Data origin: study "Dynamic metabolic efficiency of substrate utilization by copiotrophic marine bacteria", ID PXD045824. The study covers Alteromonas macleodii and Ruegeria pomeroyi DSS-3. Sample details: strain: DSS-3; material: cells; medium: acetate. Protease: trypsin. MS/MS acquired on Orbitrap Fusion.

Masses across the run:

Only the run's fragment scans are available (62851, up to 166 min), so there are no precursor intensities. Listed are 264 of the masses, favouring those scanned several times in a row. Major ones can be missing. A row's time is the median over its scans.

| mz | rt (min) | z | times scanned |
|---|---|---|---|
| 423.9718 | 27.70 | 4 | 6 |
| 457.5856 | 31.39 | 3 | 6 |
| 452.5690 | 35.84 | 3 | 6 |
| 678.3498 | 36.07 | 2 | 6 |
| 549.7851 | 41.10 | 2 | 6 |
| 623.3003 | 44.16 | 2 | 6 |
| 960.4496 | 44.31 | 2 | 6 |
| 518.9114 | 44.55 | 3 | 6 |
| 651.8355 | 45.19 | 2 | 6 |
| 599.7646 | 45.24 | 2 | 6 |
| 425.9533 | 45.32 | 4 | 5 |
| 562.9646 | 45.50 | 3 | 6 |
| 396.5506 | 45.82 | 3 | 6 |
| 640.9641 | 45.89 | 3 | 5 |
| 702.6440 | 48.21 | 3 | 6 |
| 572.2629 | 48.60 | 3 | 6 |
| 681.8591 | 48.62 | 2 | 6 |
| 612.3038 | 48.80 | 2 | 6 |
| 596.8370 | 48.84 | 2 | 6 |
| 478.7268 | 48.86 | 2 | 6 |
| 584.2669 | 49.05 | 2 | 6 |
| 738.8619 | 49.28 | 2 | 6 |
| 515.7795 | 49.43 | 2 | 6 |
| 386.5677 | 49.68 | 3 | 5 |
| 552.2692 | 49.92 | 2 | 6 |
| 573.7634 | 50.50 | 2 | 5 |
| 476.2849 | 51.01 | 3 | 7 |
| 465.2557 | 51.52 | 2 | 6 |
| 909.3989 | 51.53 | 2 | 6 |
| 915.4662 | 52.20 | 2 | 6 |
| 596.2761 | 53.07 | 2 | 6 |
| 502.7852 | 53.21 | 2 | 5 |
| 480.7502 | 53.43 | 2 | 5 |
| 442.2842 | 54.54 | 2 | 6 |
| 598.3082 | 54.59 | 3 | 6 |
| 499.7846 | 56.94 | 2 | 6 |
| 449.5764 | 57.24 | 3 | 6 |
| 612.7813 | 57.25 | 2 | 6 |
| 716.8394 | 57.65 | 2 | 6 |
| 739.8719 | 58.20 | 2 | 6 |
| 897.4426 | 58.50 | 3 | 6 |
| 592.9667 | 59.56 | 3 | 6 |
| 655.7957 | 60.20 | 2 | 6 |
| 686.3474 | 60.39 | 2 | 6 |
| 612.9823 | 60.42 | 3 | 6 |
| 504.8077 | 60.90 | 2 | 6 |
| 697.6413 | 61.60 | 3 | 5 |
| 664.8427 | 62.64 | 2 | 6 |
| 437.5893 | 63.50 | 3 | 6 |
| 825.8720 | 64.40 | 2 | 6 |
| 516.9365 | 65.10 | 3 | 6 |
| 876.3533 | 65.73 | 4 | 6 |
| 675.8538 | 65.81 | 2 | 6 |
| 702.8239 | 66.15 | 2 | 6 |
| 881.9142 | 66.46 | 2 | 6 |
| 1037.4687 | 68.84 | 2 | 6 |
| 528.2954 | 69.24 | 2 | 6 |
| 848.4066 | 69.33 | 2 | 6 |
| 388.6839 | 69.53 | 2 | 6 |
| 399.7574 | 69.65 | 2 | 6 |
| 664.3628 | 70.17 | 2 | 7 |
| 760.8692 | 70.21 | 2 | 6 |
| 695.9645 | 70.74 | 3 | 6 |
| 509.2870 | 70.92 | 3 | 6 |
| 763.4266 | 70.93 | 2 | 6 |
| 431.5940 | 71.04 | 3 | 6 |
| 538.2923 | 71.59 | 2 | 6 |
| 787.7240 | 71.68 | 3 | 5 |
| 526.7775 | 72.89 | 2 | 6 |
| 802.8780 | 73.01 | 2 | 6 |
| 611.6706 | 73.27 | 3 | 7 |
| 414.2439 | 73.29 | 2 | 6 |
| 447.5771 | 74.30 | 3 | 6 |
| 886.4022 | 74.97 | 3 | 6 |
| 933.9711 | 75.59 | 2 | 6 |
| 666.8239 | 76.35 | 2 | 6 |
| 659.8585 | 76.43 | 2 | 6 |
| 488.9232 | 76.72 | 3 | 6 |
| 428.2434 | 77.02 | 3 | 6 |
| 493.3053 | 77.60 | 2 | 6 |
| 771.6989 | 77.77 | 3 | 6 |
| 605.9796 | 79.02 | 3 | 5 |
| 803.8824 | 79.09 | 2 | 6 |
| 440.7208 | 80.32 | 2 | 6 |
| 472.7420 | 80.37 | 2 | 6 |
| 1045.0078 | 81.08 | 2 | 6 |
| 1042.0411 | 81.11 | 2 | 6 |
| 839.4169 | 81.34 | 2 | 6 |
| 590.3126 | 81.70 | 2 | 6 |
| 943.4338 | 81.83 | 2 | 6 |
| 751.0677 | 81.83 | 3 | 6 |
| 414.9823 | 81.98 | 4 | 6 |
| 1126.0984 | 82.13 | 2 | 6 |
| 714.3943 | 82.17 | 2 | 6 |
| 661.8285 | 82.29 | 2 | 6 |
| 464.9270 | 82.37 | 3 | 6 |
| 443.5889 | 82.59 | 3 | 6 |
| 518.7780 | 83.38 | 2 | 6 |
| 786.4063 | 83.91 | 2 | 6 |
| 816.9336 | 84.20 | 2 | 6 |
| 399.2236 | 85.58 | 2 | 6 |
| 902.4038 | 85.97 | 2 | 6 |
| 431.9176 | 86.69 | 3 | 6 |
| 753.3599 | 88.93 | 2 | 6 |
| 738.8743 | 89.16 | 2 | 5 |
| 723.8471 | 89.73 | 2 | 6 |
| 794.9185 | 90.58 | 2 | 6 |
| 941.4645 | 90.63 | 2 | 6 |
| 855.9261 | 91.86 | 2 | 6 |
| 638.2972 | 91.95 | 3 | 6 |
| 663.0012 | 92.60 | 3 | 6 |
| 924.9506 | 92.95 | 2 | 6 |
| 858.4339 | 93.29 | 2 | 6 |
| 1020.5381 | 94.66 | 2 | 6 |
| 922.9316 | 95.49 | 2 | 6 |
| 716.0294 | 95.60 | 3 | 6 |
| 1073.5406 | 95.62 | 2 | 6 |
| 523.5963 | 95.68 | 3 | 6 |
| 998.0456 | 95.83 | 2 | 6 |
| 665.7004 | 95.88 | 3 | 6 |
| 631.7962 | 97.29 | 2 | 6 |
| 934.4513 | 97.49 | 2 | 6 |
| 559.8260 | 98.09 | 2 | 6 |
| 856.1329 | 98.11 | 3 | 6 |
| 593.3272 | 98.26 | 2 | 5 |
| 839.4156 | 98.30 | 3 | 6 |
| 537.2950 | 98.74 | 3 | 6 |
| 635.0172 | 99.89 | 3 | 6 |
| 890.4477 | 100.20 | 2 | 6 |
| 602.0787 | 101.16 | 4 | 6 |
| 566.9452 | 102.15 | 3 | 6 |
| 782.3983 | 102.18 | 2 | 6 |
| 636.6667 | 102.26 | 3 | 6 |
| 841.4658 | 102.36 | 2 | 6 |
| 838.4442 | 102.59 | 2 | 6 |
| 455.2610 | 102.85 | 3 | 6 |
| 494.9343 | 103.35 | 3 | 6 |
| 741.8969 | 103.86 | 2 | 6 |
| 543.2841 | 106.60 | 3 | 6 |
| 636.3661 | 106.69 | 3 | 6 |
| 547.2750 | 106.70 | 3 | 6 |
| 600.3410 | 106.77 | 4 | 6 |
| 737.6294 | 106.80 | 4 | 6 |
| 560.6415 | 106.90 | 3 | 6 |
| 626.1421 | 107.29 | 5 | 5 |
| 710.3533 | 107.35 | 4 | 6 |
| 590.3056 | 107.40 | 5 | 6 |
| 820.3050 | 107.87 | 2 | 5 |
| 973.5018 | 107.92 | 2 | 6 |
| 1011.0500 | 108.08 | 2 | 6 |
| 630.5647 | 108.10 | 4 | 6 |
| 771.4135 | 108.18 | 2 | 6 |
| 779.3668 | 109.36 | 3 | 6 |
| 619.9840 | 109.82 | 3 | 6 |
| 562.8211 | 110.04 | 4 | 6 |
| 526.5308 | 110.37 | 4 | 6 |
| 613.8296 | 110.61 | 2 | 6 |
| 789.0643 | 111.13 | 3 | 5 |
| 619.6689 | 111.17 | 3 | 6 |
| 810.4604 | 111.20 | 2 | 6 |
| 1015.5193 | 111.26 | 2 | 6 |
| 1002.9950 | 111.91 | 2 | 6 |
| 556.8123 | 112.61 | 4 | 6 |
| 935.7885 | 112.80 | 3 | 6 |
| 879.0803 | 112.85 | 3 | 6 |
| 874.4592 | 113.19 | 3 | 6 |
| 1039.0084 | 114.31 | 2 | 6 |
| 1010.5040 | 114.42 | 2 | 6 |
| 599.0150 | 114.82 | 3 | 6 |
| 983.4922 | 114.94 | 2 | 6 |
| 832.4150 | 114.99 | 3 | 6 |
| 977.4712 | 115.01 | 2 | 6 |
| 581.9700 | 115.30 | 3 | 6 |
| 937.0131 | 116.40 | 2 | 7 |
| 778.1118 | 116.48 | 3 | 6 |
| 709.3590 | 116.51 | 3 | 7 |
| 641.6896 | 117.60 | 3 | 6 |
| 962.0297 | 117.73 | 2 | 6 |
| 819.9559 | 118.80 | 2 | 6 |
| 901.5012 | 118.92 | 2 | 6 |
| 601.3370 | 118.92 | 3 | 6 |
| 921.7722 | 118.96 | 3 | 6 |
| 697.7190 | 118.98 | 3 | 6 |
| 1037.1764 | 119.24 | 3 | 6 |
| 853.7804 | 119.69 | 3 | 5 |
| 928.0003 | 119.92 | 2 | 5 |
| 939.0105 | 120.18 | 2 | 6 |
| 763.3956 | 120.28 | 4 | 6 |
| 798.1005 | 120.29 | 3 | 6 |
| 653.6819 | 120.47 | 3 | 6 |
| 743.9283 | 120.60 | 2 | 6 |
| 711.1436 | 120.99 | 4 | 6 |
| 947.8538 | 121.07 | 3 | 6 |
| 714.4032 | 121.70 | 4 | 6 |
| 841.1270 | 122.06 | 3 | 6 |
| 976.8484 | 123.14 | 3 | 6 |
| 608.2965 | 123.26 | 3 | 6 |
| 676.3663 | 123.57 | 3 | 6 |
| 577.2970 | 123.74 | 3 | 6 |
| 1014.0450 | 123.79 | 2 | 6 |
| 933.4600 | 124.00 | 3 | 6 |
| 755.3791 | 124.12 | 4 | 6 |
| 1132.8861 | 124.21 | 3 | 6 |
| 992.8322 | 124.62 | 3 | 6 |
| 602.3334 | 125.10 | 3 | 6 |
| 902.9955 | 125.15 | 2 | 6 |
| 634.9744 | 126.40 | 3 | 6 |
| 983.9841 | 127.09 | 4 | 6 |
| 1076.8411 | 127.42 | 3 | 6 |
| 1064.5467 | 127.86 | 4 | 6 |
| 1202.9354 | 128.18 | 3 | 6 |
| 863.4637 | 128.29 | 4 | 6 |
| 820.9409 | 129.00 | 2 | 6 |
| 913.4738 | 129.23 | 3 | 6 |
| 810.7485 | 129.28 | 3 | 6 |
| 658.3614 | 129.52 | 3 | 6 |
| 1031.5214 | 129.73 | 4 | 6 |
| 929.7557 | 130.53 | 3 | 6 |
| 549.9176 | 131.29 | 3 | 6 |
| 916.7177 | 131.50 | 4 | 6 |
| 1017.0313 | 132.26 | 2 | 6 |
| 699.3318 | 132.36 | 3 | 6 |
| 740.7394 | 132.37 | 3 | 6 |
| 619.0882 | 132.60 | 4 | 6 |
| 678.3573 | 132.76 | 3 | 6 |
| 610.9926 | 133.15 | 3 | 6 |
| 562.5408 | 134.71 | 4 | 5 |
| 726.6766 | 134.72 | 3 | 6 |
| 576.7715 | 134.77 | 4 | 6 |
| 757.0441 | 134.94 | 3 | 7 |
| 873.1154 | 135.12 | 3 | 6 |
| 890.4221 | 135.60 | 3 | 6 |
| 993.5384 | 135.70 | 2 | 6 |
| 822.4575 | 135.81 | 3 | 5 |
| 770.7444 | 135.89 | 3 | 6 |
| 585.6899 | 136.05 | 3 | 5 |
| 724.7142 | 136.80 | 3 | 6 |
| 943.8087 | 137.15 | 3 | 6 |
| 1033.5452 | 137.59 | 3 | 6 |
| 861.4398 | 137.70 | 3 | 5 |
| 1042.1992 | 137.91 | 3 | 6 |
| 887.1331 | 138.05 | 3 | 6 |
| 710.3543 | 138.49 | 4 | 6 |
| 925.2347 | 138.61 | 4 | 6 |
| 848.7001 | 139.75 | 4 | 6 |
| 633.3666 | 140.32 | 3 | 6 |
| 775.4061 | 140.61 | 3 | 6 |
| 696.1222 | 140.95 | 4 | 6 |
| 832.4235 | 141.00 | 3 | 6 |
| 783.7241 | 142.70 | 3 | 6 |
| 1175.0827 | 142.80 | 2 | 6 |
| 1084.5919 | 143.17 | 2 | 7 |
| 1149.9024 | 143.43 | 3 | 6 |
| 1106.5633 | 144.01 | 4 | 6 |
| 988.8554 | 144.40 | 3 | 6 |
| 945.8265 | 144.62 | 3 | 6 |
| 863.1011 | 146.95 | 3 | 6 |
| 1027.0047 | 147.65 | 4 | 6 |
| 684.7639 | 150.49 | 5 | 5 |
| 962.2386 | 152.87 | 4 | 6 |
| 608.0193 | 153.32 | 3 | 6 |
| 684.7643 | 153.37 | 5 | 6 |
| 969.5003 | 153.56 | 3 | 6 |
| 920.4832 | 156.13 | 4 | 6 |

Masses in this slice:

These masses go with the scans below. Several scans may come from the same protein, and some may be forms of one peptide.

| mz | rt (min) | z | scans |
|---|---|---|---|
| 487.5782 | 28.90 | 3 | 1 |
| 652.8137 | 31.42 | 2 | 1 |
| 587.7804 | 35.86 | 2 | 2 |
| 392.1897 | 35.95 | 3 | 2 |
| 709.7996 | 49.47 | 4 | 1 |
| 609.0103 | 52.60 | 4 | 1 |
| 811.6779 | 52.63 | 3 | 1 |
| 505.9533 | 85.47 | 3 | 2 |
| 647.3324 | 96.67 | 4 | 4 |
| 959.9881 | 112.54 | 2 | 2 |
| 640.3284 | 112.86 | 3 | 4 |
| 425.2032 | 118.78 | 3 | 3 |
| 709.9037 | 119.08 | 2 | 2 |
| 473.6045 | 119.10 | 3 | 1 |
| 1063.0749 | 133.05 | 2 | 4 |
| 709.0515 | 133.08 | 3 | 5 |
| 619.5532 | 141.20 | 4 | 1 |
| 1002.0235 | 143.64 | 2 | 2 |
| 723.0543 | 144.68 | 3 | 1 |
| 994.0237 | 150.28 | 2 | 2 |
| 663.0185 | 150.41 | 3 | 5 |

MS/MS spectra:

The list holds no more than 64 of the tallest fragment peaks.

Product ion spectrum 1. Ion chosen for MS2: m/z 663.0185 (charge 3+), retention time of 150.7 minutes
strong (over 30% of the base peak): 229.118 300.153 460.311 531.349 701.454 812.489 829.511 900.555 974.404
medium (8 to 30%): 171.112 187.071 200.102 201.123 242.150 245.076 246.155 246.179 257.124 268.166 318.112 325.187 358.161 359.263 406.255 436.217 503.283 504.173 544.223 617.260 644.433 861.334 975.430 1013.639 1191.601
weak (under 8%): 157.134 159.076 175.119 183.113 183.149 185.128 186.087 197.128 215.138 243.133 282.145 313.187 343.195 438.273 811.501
Call: IDAMGEIDEIAQGLATIVK
P(correct): 0.99
Alternatives: none in contention
Peak labels: 157.134 = int(IA-28) | 159.076 = int(DA-28) | 171.112 = int(GL) | 185.128 = int(IA) | 186.087 = int(QG) | 187.071 = int(DA) | 197.128 = int(TI-18) | 200.102 = int(AQ) | 201.123 = a2 | 215.138 = int(TI) | 229.118 = b2 | 242.150 = int(GLA) | 243.133 = int(EI) | 245.076 = int(DE) | 246.179 = y2 | 257.124 = int(AQG) | 282.145 = b3-18 | 300.153 = b3 | 313.187 = int(IAQ) | 318.112 = int(DAM) | 343.195 = int(GLAT) | 358.161 = int(EID) | 359.263 = y3 | 406.255 = y8-18^2+ | 460.311 = y4 | 531.349 = y5 | 617.260 = b6 | 644.433 = y6 | 701.454 = y7 | 811.501 = y8-18 | 812.489 = y8-17 | 829.511 = y8 | 900.555 = y9 | 974.404 = b9 | 1013.639 = y10

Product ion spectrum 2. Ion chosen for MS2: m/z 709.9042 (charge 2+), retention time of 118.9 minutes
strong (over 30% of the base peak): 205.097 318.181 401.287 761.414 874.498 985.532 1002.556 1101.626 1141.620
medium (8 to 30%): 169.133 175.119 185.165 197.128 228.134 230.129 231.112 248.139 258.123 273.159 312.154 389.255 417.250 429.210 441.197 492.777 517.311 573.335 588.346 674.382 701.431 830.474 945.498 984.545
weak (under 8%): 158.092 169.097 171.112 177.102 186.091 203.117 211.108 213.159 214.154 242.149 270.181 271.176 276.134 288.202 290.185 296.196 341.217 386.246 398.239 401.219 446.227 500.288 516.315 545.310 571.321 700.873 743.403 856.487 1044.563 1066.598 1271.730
Call: FGLVQLSTGDLLR
P(correct): 0.99
Alternatives: none in contention
Peak labels: 158.092 = y1-17 | 171.112 = int(GL) | 175.119 = y1 | 177.102 = a2 | 185.165 = int(LV-28) | 205.097 = b2 | 213.159 = int(LV) | 214.154 = int(QL-28) | 228.134 = int(VQ) | 242.149 = int(QL) | 270.181 = int(GLV) | 271.176 = y2-17 | 288.202 = y2 | 290.185 = a3 | 318.181 = b3 | 341.217 = int(LVQ) | 389.255 = a4 | 398.239 = int(GLVQ) | 401.287 = y3 | 417.250 = b4 | 492.777 = y9-18^2+ | 516.315 = y4 | 545.310 = b5 | 573.335 = y5 | 674.382 = y6 | 743.403 = y7-18 | 761.414 = y7 | 856.487 = y8-18 | 874.498 = y8 | 984.545 = y9-18 | 985.532 = y9-17 | 1002.556 = y9 | 1101.626 = y10 | 1271.730 = y12
Likely also present: QFPVDEIAALASR, 2+, precursor 708.88. Ions: 276.134 = b2 | 517.311 = y5 | 588.346 = y6 | 701.431 = y7 | 830.474 = y8 | 945.498 = y9 | 1044.563 = y10 | 1141.620 = y11

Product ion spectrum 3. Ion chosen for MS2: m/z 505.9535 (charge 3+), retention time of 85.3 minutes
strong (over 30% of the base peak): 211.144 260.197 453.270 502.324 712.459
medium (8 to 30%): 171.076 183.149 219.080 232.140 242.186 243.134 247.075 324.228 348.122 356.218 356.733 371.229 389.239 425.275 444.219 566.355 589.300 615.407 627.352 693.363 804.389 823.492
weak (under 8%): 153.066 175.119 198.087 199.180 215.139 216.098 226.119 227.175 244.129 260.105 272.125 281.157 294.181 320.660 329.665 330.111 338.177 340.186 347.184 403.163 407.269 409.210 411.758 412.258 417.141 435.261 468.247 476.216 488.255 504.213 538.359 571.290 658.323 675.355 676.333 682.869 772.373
Call: unknown

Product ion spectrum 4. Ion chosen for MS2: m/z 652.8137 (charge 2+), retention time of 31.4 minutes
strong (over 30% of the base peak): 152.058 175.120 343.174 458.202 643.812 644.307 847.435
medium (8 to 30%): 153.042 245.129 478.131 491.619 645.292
Call: RADDNAETVASR
P(correct): 0.90
Alternatives: none in contention
Peak labels: 175.120 = y1 | 245.129 = y2-17 | 343.174 = b3 | 458.202 = b4 | 643.812 = prec-18^2+ | 644.307 = prec-17^2+ | 847.435 = y8

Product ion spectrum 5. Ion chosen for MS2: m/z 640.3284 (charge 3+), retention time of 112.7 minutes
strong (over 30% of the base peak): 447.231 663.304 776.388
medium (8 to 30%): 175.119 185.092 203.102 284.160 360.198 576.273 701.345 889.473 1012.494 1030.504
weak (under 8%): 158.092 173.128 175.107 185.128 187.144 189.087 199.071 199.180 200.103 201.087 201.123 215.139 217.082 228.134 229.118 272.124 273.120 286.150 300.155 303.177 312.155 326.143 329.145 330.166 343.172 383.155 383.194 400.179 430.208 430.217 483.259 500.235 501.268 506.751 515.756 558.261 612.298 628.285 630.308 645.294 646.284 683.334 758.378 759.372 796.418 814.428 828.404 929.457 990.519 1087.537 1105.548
Call: TTVQAEALDTLLSESGQR
P(correct): 0.99
Alternatives: none in contention
Peak labels: 158.092 = y1-17 | 173.128 = int(TV-28) | 175.107 = a2 | 175.119 = y1 | 185.092 = b2-18 | 185.128 = int(AL) | 187.144 = int(TL-28) | 189.087 = int(DT-28) | 199.071 = int(DT-18) | 200.103 = int(QA) | 201.087 = int(AE) | 201.123 = int(TV) | 203.102 = b2 | 215.139 = int(TL) | 217.082 = int(DT) | 228.134 = int(VQ) | 229.118 = int(LD) | 272.124 = int(AEA) | 273.120 = int(SGQ) | 284.160 = b3-18 | 286.150 = y2-17 | 300.155 = int(ALD) | 303.177 = y2 | 312.155 = int(LDT-18) | 329.145 = int(QAE) | 330.166 = int(LDT) | 343.172 = y3-17 | 360.198 = y3 | 430.208 = y4-17 | 447.231 = y4 | 483.259 = b5-18 | 501.268 = b5 | 558.261 = y5-18 | 576.273 = y5 | 612.298 = b6-18 | 630.308 = b6 | 645.294 = y6-18 | 646.284 = y6-17 | 663.304 = y6 | 683.334 = b7-18 | 701.345 = b7 | 758.378 = y7-18 | 776.388 = y7 | 796.418 = b8-18 | 814.428 = b8 | 889.473 = y8 | 929.457 = b9 | 990.519 = y9 | 1012.494 = b10-18 | 1030.504 = b10 | 1087.537 = y10-18 | 1105.548 = y10

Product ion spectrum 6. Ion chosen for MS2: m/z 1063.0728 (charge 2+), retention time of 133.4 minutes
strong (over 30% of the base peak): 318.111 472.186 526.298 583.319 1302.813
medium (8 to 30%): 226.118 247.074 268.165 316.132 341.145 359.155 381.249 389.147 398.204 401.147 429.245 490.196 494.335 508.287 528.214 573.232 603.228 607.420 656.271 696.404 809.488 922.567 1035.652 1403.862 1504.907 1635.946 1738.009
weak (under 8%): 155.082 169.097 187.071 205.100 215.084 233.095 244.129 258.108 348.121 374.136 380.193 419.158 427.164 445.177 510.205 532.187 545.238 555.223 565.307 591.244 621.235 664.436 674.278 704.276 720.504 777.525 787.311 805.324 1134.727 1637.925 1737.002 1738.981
Call: MDAATMTTPAVLILLGPPGAGK
P(correct): 0.99
Alternatives: none in contention
Peak labels: 155.082 = int(GP) | 169.097 = int(PA) | 187.071 = int(DA) | 205.100 = int(TM-28) | 215.084 = int(TM-18) | 226.118 = int(PGA) | 233.095 = int(TM) | 244.129 = int(AAT) | 247.074 = b2 | 258.108 = int(DAA) | 268.165 = int(PAV) | 318.111 = b3 | 359.155 = int(DAAT) | 380.193 = int(PPGAG) | 381.249 = int(PAVL) | 389.147 = b4 | 429.245 = y5 | 472.186 = b5-18 | 490.196 = b5 | 494.335 = int(PAVLI) | 526.298 = y6 | 583.319 = y7 | 603.228 = b6-18 | 607.420 = int(PAVLIL) | 621.235 = b6 | 696.404 = y8 | 704.276 = b7-18 | 805.324 = b8-18 | 809.488 = y9 | 922.567 = y10 | 1035.652 = y11 | 1134.727 = y12 | 1302.813 = y14 | 1403.862 = y15 | 1504.907 = y16 | 1635.946 = y17 | 1737.002 = y18 | 1738.009 = y18 iso1

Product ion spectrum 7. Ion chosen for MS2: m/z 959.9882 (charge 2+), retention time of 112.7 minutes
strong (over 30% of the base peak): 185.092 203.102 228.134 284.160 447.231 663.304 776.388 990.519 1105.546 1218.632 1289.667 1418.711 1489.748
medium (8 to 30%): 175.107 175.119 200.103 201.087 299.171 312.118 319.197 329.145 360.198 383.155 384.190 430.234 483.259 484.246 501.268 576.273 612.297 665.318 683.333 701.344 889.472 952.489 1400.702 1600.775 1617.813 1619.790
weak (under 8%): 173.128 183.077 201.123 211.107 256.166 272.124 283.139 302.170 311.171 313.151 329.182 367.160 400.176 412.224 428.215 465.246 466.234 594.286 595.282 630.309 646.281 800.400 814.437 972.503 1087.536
Same neutral mass as scan 5, in a different charge state and at about the same time. The peaks in common include that scan's y3, y4, y5, y6, y7, y8, y9 and y10.
Call: TTVQAEALDTLLSESGQR
P(correct): 0.99
Alternatives: none in contention
Peak labels: 173.128 = int(TV-28) | 175.107 = a2 | 175.119 = y1 | 183.077 = int(AE-18) | 185.092 = b2-18 | 200.103 = int(QA) | 201.087 = int(AE) | 201.123 = int(TV) | 203.102 = b2 | 228.134 = int(VQ) | 272.124 = int(AEA) | 284.160 = b3-18 | 299.171 = int(VQA) | 302.170 = b3 | 311.171 = int(TVQ-18) | 329.145 = int(QAE) | 329.182 = int(TVQ) | 360.198 = y3 | 428.215 = int(VQAE) | 447.231 = y4 | 483.259 = b5-18 | 501.268 = b5 | 576.273 = y5 | 612.297 = b6-18 | 630.309 = b6 | 646.281 = y6-17 | 663.304 = y6 | 683.333 = b7-18 | 701.344 = b7 | 776.388 = y7 | 800.400 = y15-18^2+ | 814.437 = b8 | 889.472 = y8 | 972.503 = y9-18 | 990.519 = y9 | 1087.536 = y10-18 | 1105.546 = y10 | 1218.632 = y11 | 1289.667 = y12 | 1400.702 = y13-18 | 1418.711 = y13 | 1489.748 = y14 | 1600.775 = y15-17 | 1617.813 = y15

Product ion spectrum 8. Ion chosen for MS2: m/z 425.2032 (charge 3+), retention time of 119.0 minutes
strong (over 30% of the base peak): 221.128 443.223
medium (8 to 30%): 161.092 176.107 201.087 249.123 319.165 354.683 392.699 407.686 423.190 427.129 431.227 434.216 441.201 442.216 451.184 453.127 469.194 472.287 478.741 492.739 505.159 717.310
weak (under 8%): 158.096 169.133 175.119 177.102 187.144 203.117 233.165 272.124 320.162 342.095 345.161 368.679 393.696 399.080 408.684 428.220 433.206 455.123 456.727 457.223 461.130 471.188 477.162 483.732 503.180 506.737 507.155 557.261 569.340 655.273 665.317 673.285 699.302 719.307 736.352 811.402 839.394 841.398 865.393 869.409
Call: no reliable match

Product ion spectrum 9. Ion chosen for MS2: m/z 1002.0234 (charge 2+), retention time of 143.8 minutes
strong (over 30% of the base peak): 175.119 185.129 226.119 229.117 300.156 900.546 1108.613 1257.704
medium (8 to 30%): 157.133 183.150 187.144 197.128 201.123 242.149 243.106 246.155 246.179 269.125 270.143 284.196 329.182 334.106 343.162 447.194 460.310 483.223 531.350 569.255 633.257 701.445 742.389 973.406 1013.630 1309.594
Against scan 1, the neutral mass is about 16.00 Da heavier. Shared peaks include scan 1's b2, b3, y2, y4, y5, y7, y9 and y10. Moved by the same mass: scan 1's b6 to 633.257.
Call: IDAM[Oxidation]GEIDEIAQGLATIVK
P(correct): 0.99
Alternatives: none in contention
Peak labels: 157.133 = int(IA-28) | 185.129 = int(IA) | 201.123 = a2 | 229.117 = b2 | 242.149 = int(GLA) | 246.179 = y2 | 300.156 = b3 | 334.106 = int(DAM[Oxidation]) | 447.194 = b4 | 460.310 = y4 | 531.350 = y5 | 569.255 = b6-64 | 633.257 = b6 | 701.445 = y7 | 900.546 = y9 | 1013.630 = y10 | 1257.704 = y12

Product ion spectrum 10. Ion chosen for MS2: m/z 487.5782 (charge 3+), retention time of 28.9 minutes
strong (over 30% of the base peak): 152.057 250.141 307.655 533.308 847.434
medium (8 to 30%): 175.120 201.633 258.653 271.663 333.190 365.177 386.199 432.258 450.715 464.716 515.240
Call: RRADDNAETVASR
P(correct): 0.99
Alternatives: none in contention
Peak labels: 175.120 = y1 | 250.141 = b4^2+ | 307.655 = b5^2+ | 333.190 = y3 | 432.258 = y4 | 464.716 = b8^2+ | 515.240 = b9^2+ | 533.308 = y5 | 847.434 = y8

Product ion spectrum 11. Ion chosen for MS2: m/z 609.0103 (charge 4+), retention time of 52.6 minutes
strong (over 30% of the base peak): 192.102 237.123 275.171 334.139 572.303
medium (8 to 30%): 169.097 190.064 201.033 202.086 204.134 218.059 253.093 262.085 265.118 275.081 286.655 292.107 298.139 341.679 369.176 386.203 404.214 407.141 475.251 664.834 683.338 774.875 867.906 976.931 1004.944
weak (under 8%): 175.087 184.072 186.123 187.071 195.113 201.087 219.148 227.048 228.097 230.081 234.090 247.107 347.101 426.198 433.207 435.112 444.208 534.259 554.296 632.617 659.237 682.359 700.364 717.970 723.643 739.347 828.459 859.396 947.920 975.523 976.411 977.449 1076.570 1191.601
Call: YTC[Carbamidomethyl]GGC[Carbamidomethyl]GEGYHDTFKQPAEAGK
P(correct): 0.99
Alternatives: none in contention
Peak labels: 169.097 = int(PA) | 186.123 = y2-18 | 187.071 = int(GE) | 190.064 = int(C[Carbamidomethyl]G-28) | 201.087 = int(AE) | 204.134 = y2 | 218.059 = int(C[Carbamidomethyl]G) | 234.090 = int(TC[Carbamidomethyl]-28) | 237.123 = a2 | 247.107 = b2-18 | 253.093 = int(HD) | 262.085 = int(TC[Carbamidomethyl]) | 265.118 = b2 | 275.081 = int(C[Carbamidomethyl]GG) | 275.171 = y3 | 286.655 = y6^2+ | 298.139 = int(PAE) | 341.679 = y7-18^2+ | 347.101 = int(C[Carbamidomethyl]GE) | 369.176 = int(PAEA) | 386.203 = y4-18 | 404.214 = y4 | 407.141 = b3-18 | 426.198 = int(QPAE) | 435.112 = int(C[Carbamidomethyl]GGC[Carbamidomethyl]) | 475.251 = y5 | 554.296 = y6-18 | 572.303 = y6 | 664.834 = y12^2+ | 683.338 = y7-17 | 700.364 = y7 | 723.643 = y20^3+ | 774.875 = y14^2+ | 828.459 = y8 | 859.396 = y16-17^2+ | 867.906 = y16^2+ | 947.920 = y17^2+ | 975.523 = y9 | 1004.944 = y19^2+ | 1076.570 = y10 | 1191.601 = y11

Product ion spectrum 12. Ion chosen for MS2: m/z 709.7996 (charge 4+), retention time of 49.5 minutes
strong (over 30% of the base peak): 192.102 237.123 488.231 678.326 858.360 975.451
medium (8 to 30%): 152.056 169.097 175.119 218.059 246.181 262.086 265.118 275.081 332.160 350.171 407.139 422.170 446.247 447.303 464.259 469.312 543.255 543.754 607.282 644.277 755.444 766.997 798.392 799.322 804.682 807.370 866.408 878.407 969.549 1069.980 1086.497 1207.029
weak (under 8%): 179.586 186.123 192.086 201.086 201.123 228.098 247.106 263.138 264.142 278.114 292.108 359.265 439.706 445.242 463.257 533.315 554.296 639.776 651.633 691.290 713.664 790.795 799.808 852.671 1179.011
Compared with scan 11, the neutral mass is about 403.16 Da heavier. The peaks in common include that scan's b2. Moved by the same mass: scan 11's y2 to 607.282 (y5 here), y3 to 678.326 (y6 here), y4 to 807.370 (y7 here), y5 to 878.407 (y8 here), y6 to 975.451 (y9 here).
Call: YTC[Carbamidomethyl]GGC[Carbamidomethyl]GEGYHDTFKQPAEAGKC[Carbamidomethyl]DK
P(correct): 0.90
Alternatives: none in contention
Peak labels: 169.097 = int(PA) | 186.123 = int(GK) | 201.086 = int(AE) | 218.059 = int(C[Carbamidomethyl]G) | 237.123 = a2 | 247.106 = b2-18 | 262.086 = int(TC[Carbamidomethyl]) | 265.118 = b2 | 275.081 = int(C[Carbamidomethyl]GG) | 407.139 = b3-18 | 422.170 = y3 | 439.706 = y8^2+ | 488.231 = y9^2+ | 543.255 = y10-18^2+ | 543.754 = y10-17^2+ | 554.296 = int(PAEAGK) | 607.282 = y5 | 678.326 = y6 | 804.682 = y22^3+ | 807.370 = y7 | 866.408 = y15^2+ | 878.407 = y8 | 975.451 = y9 | 1086.497 = y10-17

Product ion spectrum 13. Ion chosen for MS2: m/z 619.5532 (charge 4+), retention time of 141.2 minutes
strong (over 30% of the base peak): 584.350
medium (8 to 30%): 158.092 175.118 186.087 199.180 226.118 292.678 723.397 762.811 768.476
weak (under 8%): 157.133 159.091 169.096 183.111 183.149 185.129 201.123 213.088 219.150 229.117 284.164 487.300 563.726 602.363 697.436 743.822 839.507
Call: unknown

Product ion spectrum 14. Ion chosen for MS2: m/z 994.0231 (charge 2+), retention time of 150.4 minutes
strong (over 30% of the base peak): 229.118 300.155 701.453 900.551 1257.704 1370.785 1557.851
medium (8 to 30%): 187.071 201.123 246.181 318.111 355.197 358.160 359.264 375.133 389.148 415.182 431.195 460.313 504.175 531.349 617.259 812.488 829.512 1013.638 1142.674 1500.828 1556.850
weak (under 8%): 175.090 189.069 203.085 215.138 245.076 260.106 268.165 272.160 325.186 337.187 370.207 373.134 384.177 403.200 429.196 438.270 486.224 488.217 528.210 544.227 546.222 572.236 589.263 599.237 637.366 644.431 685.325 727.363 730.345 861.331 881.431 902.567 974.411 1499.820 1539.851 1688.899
The same neutral mass as scan 1, at another charge and at about the same time. Shared peaks include scan 1's y3, y4, y5, y6, y7, y8, y9 and y10.
Call: IDAMGEIDEIAQGLATIVK
P(correct): 0.99
Alternatives: none in contention
Peak labels: 175.090 = int(AM-28) | 187.071 = int(DA) | 189.069 = int(MG) | 201.123 = a2 | 203.085 = int(AM) | 215.138 = int(TI) | 229.118 = b2 | 245.076 = int(DE) | 246.181 = y2 | 260.106 = int(AMG) | 272.160 = a3 | 300.155 = b3 | 318.111 = int(DAM) | 358.160 = int(EID) | 359.264 = y3 | 370.207 = int(IAQG) | 375.133 = int(DAMG) | 389.148 = int(AMGE) | 403.200 = a4 | 415.182 = int(GEID) | 429.196 = int(DEIA) | 431.195 = b4 | 460.313 = y4 | 488.217 = b5 | 531.349 = y5 | 589.263 = a6 | 617.259 = b6 | 644.431 = y6 | 701.453 = y7 | 730.345 = b7 | 812.488 = y8-17 | 829.512 = y8 | 900.551 = y9 | 974.411 = b9 | 1013.638 = y10 | 1142.674 = y11 | 1257.704 = y12 | 1370.785 = y13 | 1499.820 = y14 | 1500.828 = y14 iso1 | 1556.850 = y15 | 1557.851 = y15 iso1

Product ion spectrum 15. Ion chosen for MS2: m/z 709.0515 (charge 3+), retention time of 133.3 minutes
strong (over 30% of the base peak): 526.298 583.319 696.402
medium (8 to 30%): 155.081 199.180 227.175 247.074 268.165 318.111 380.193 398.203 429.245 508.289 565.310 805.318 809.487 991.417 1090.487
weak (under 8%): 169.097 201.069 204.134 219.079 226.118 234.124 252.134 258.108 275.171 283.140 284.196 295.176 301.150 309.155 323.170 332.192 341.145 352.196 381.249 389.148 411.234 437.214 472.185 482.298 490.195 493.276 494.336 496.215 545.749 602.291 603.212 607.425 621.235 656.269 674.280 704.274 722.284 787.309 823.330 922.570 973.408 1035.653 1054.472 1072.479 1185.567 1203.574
Same neutral mass as scan 6, at another charge and at about the same time. Recurring here: that scan's b6, y5, y6, y7, y8, y9, y10 and y11.
Call: MDAATMTTPAVLILLGPPGAGK
P(correct): 0.99
Alternatives: none in contention
Peak labels: 155.081 = int(GP) | 169.097 = int(PA) | 199.180 = int(LI-28) | 204.134 = y2 | 219.079 = a2 | 226.118 = int(PGA) | 227.175 = int(LI) | 247.074 = b2 | 252.134 = int(GPP) | 258.108 = int(DAA) | 268.165 = int(PAV) | 275.171 = y3 | 283.140 = int(PGAG) | 284.196 = int(AVL) | 309.155 = int(GPPG) | 318.111 = b3 | 323.170 = int(PPGA) | 332.192 = y4 | 380.193 = int(PPGAG) | 381.249 = int(PAVL) | 389.148 = b4 | 429.245 = y5 | 472.185 = b5-18 | 490.195 = b5 | 494.336 = int(PAVLI) | 526.298 = y6 | 583.319 = y7 | 621.235 = b6 | 696.402 = y8 | 704.274 = b7-18 | 722.284 = b7 | 805.318 = b8-18 | 809.487 = y9 | 823.330 = b8 | 922.570 = y10 | 973.408 = b10-18 | 991.417 = b10 | 1035.653 = y11 | 1072.479 = b11-18 | 1090.487 = b11 | 1185.567 = b12-18 | 1203.574 = b12

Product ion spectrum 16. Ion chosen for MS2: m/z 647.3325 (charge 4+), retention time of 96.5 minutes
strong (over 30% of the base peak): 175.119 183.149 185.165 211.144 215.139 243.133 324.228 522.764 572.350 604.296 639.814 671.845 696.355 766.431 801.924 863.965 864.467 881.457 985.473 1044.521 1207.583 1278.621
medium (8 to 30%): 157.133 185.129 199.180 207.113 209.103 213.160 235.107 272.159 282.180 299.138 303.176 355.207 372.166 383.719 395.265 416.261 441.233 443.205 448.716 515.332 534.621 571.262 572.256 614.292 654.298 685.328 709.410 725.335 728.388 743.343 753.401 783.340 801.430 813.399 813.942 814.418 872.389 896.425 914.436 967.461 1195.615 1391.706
Call: LEAYHAQTAPLIAYYDGHGVLQR
P(correct): 0.99
Alternatives: none in contention
Peak labels: 157.133 = int(IA-28) | 175.119 = y1 | 183.149 = int(PL-28) | 185.129 = int(IA) | 185.165 = int(VL-28) | 207.113 = int(AY-28) | 209.103 = int(HA) | 211.144 = int(PL) | 213.160 = int(VL) | 215.139 = a2 | 235.107 = int(AY) | 243.133 = b2 | 282.180 = int(APL) | 303.176 = y2 | 324.228 = int(PLI) | 355.207 = y6^2+ | 372.166 = int(AYH) | 383.719 = y7^2+ | 395.265 = int(APLI) | 416.261 = y3 | 441.233 = y8^2+ | 443.205 = int(AYHA) | 448.716 = b8-18^2+ | 515.332 = y4 | 522.764 = y9^2+ | 534.621 = y14^3+ | 572.350 = y5 | 604.296 = y10^2+ | 614.292 = b5 | 639.814 = y11^2+ | 685.328 = b6 | 696.355 = y12^2+ | 709.410 = y6 | 766.431 = y7 | 801.430 = y14^2+ | 881.457 = y8 | 896.425 = b8-18 | 914.436 = b8 | 967.461 = b9-18 | 985.473 = b9 | 1044.521 = y9 | 1195.615 = b11 | 1207.583 = y10 | 1278.621 = y11 | 1391.706 = y12

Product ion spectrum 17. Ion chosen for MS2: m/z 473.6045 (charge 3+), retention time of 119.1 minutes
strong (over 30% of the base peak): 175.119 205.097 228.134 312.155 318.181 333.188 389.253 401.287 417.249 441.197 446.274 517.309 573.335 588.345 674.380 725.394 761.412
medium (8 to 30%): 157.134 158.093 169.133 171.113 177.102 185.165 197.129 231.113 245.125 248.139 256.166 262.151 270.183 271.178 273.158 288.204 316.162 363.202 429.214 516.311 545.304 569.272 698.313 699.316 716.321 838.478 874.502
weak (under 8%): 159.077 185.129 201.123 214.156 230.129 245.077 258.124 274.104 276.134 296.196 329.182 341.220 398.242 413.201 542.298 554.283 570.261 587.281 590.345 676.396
The same neutral mass as scan 2, in a different charge state and at about the same time. The peaks in common include that scan's y1, y2, y3, y4, y5, y6, y7 and y8.
Call: FGLVQLSTGDLLR
P(correct): 0.99
Alternatives: none in contention
Peak labels: 158.093 = y1-17 | 175.119 = y1 | 177.102 = a2 | 205.097 = b2 | 270.183 = int(GLV) | 271.178 = y2-17 | 274.104 = int(TGD) | 288.204 = y2 | 318.181 = b3 | 329.182 = y6-17^2+ | 341.220 = int(LVQ) | 389.253 = a4 | 398.242 = int(GLVQ) | 401.287 = y3 | 417.249 = b4 | 516.311 = y4 | 545.304 = b5 | 573.335 = y5 | 674.380 = y6 | 761.412 = y7 | 874.502 = y8
Likely also present: QFPVDEIAALASR, 3+, precursor 472.92. Ions: 262.151 = y2 | 276.134 = b2 | 333.188 = y3 | 446.274 = y4 | 517.309 = y5 | 587.281 = b5 | 588.345 = y6 | 716.321 = b6

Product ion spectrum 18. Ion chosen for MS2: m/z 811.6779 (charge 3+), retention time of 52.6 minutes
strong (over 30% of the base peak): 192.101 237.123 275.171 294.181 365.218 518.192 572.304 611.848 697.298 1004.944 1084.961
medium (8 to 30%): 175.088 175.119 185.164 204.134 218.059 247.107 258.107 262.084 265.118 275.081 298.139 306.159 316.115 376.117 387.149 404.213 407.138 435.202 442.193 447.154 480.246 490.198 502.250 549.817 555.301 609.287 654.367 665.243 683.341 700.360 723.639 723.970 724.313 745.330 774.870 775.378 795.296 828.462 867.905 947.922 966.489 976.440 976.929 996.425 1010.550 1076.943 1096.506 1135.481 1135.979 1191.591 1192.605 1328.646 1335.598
Same neutral mass as scan 11, in a different charge state and at about the same time. Recurring here: scan 11's y7, y8, y11, y14^2+, y16^2+, y17^2+, y19^2+ and y20^3+.
Call: YTC[Carbamidomethyl]GGC[Carbamidomethyl]GEGYHDTFKQPAEAGK
P(correct): 0.99
Alternatives: none in contention
Peak labels: 204.134 = y2 | 237.123 = a2 | 247.107 = b2-18 | 258.107 = int(EAG) | 265.118 = b2 | 275.081 = int(C[Carbamidomethyl]GG) | 275.171 = y3 | 298.139 = int(PAE) | 404.213 = y4 | 407.138 = b3-18 | 572.304 = y6 | 683.341 = y7-17 | 700.360 = y7 | 723.639 = y20^3+ | 723.970 = y20^3+ iso1 | 774.870 = y14^2+ | 775.378 = y14^2+ iso1 | 828.462 = y8 | 867.905 = y16^2+ | 947.922 = y17^2+ | 976.440 = y18^2+ | 996.425 = y19-17^2+ | 1004.944 = y19^2+ | 1084.961 = y20^2+ | 1135.481 = y21^2+ | 1135.979 = y21^2+ iso1 | 1191.591 = y11 | 1328.646 = y12

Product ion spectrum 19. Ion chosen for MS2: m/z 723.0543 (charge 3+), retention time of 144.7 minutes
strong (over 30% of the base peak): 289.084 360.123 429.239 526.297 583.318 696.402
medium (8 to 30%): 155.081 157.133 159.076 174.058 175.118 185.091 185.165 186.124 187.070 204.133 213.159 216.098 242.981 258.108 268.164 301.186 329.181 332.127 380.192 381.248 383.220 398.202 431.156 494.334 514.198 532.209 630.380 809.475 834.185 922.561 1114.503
Against scan 15, the neutral mass is about 42.01 Da heavier. Shared peaks include scan 15's y2, y5, y6, y7, y8, y9 and y10. Moved by the same mass: scan 15's b2 to 289.084, b3 to 360.123, b4 to 431.156, b5 to 532.209.
Call: [Acetyl]-MDAATMTTPAVLILLGPPGAGK
P(correct): 0.99
Alternatives: none in contention
Peak labels: 155.081 = int(GP) | 159.076 = int(DA-28) | 174.058 = b1 | 185.165 = int(VL-28) | 186.124 = y2-18 | 187.070 = int(DA) | 204.133 = y2 | 213.159 = int(VL) | 258.108 = int(DAA) | 268.164 = int(PAV) | 289.084 = b2 | 332.127 = a3 | 360.123 = b3 | 380.192 = int(PPGAG) | 381.248 = int(PAVL) | 429.239 = y5 | 431.156 = b4 | 494.334 = int(PAVLI) | 514.198 = b5-18 | 526.297 = y6 | 532.209 = b5 | 583.318 = y7 | 696.402 = y8 | 809.475 = y9 | 922.561 = y10 | 1114.503 = b11-18

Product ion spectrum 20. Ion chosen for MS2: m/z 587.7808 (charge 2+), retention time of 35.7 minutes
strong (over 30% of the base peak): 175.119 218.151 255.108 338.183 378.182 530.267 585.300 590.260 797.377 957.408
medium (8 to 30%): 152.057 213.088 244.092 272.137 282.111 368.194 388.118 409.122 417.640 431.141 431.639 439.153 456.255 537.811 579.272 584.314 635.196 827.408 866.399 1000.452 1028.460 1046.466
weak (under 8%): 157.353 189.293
Call: DRLAEPDC[Carbamidomethyl]AK
P(correct): 0.99
Alternatives: none in contention
Peak labels: 213.088 = int(PD) | 218.151 = y2 | 255.108 = b2-17 | 272.137 = b2 | 368.194 = b3-17 | 378.182 = y3 | 456.255 = b4 | 530.267 = y9^2+ | 579.272 = prec-17^2+ | 585.300 = b5 | 590.260 = y5 | 797.377 = b7 | 957.408 = b8 | 1000.452 = a9 | 1028.460 = b9

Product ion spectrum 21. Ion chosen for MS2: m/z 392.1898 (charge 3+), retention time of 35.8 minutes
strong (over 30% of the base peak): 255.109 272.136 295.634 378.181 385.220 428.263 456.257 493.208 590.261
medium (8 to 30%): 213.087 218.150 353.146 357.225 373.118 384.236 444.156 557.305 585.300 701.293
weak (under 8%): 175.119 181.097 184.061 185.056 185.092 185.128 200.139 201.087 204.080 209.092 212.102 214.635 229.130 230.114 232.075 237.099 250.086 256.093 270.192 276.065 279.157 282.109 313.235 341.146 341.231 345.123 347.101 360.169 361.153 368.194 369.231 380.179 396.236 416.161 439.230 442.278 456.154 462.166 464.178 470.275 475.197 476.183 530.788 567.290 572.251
Same neutral mass as scan 20, in a different charge state and at about the same time. The peaks in common include scan 20's b2, b4, b5, y2, y3 and y5.
Call: DRLAEPDC[Carbamidomethyl]AK
P(correct): 0.99
Alternatives: none in contention
Peak labels: 185.092 = int(PD-28) | 185.128 = int(LA) | 200.139 = y2-18 | 201.087 = int(AE) | 204.080 = int(C[Carbamidomethyl]A-28) | 213.087 = int(PD) | 218.150 = y2 | 232.075 = int(C[Carbamidomethyl]A) | 255.109 = b2-17 | 270.192 = int(RL) | 272.136 = b2 | 276.065 = int(DC[Carbamidomethyl]) | 295.634 = y5^2+ | 341.231 = int(RLA) | 347.101 = int(DC[Carbamidomethyl]A) | 357.225 = a3 | 360.169 = y3-18 | 361.153 = y3-17 | 368.194 = b3-17 | 373.118 = int(PDC[Carbamidomethyl]) | 378.181 = y3 | 385.220 = b3 | 428.263 = a4 | 439.230 = b4-17 | 444.156 = int(PDC[Carbamidomethyl]A) | 456.257 = b4 | 470.275 = int(RLAE) | 475.197 = y4-18 | 476.183 = y4-17 | 493.208 = y4 | 557.305 = a5 | 567.290 = b5-18 | 572.251 = y5-18 | 585.300 = b5 | 590.261 = y5 | 701.293 = y6-18

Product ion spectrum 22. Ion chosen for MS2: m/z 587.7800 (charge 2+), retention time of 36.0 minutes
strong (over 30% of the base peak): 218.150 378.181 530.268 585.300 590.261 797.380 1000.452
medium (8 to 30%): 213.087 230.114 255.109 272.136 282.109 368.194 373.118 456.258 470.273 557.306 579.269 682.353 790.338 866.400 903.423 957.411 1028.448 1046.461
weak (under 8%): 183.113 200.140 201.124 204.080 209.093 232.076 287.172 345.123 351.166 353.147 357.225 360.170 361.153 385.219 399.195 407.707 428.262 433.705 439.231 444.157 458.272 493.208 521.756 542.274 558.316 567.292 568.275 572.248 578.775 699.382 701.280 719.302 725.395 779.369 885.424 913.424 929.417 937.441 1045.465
Same precursor as scan 20 and at about the same time. The peaks in common include scan 20's b5, b7, b8, b9, y2, y3, y5 and y9^2+.
Call: DRLAEPDC[Carbamidomethyl]AK
P(correct): 0.99
Alternatives: none in contention
Peak labels: 200.140 = y2-18 | 201.124 = y2-17 | 204.080 = int(C[Carbamidomethyl]A-28) | 213.087 = int(PD) | 218.150 = y2 | 232.076 = int(C[Carbamidomethyl]A) | 255.109 = b2-17 | 272.136 = b2 | 357.225 = a3 | 360.170 = y3-18 | 361.153 = y3-17 | 368.194 = b3-17 | 373.118 = int(PDC[Carbamidomethyl]) | 378.181 = y3 | 385.219 = b3 | 399.195 = b7^2+ | 428.262 = a4 | 439.231 = b4-17 | 444.157 = int(PDC[Carbamidomethyl]A) | 456.258 = b4 | 470.273 = int(RLAE) | 493.208 = y4 | 521.756 = y9-17^2+ | 530.268 = y9^2+ | 557.306 = a5 | 567.292 = b5-18 | 568.275 = b5-17 | 572.248 = y5-18 | 578.775 = prec-18^2+ | 579.269 = prec-17^2+ | 585.300 = b5 | 590.261 = y5 | 682.353 = b6 | 719.302 = y6 | 779.369 = b7-18 | 790.338 = y7 | 797.380 = b7 | 903.423 = y8 | 929.417 = a8 | 957.411 = b8 | 1000.452 = a9 | 1028.448 = b9

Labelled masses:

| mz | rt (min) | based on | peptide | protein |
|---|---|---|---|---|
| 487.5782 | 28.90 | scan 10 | RRADDNAETVASR | adk-2 |
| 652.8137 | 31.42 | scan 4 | RADDNAETVASR | adk-2 |
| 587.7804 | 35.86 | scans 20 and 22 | DRLAEPDC[Carbamidomethyl]AK | adk-2 |
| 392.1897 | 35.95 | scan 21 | DRLAEPDC[Carbamidomethyl]AK | adk-2 |
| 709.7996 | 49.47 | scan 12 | YTC[Carbamidomethyl]GGC[Carbamidomethyl]GEGYHDTFKQPAEAGKC[Carbamidomethyl]DK | adk-2 |
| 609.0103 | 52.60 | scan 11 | YTC[Carbamidomethyl]GGC[Carbamidomethyl]GEGYHDTFKQPAEAGK | adk-2 |
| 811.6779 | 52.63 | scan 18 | YTC[Carbamidomethyl]GGC[Carbamidomethyl]GEGYHDTFKQPAEAGK | adk-2 |
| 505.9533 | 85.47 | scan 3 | not assigned | - |
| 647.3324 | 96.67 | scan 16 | LEAYHAQTAPLIAYYDGHGVLQR | adk-2 |
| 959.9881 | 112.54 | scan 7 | TTVQAEALDTLLSESGQR | adk-2 |
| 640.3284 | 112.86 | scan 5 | TTVQAEALDTLLSESGQR | adk-2 |
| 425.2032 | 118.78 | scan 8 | not assigned | - |
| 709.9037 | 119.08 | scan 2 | FGLVQLSTGDLLR | adk-2 |
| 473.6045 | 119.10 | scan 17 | FGLVQLSTGDLLR | adk-2 |
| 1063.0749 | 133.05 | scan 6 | MDAATMTTPAVLILLGPPGAGK | adk-2 |
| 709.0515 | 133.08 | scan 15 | MDAATMTTPAVLILLGPPGAGK | adk-2 |
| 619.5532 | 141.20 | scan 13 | not assigned | - |
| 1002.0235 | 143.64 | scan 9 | IDAM[Oxidation]GEIDEIAQGLATIVK | adk-2 |
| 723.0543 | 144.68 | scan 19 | [Acetyl]-MDAATMTTPAVLILLGPPGAGK | adk-2 |
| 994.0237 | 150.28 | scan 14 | IDAMGEIDEIAQGLATIVK | adk-2 |
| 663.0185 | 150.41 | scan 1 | IDAMGEIDEIAQGLATIVK | adk-2 |

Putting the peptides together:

- Scans 1, 2, 4, 5, 6, 7, 9, 10, 11, 12, 14, 15, 16, 17, 18, 19, 20, 21 and 22: 10 peptides of Adenylate kinase (adk-2, Q5LSF6). These scans cover residues 1-22, 33-45, 79-88, 98-115, 137-161 and 169-223 of its 227 residues.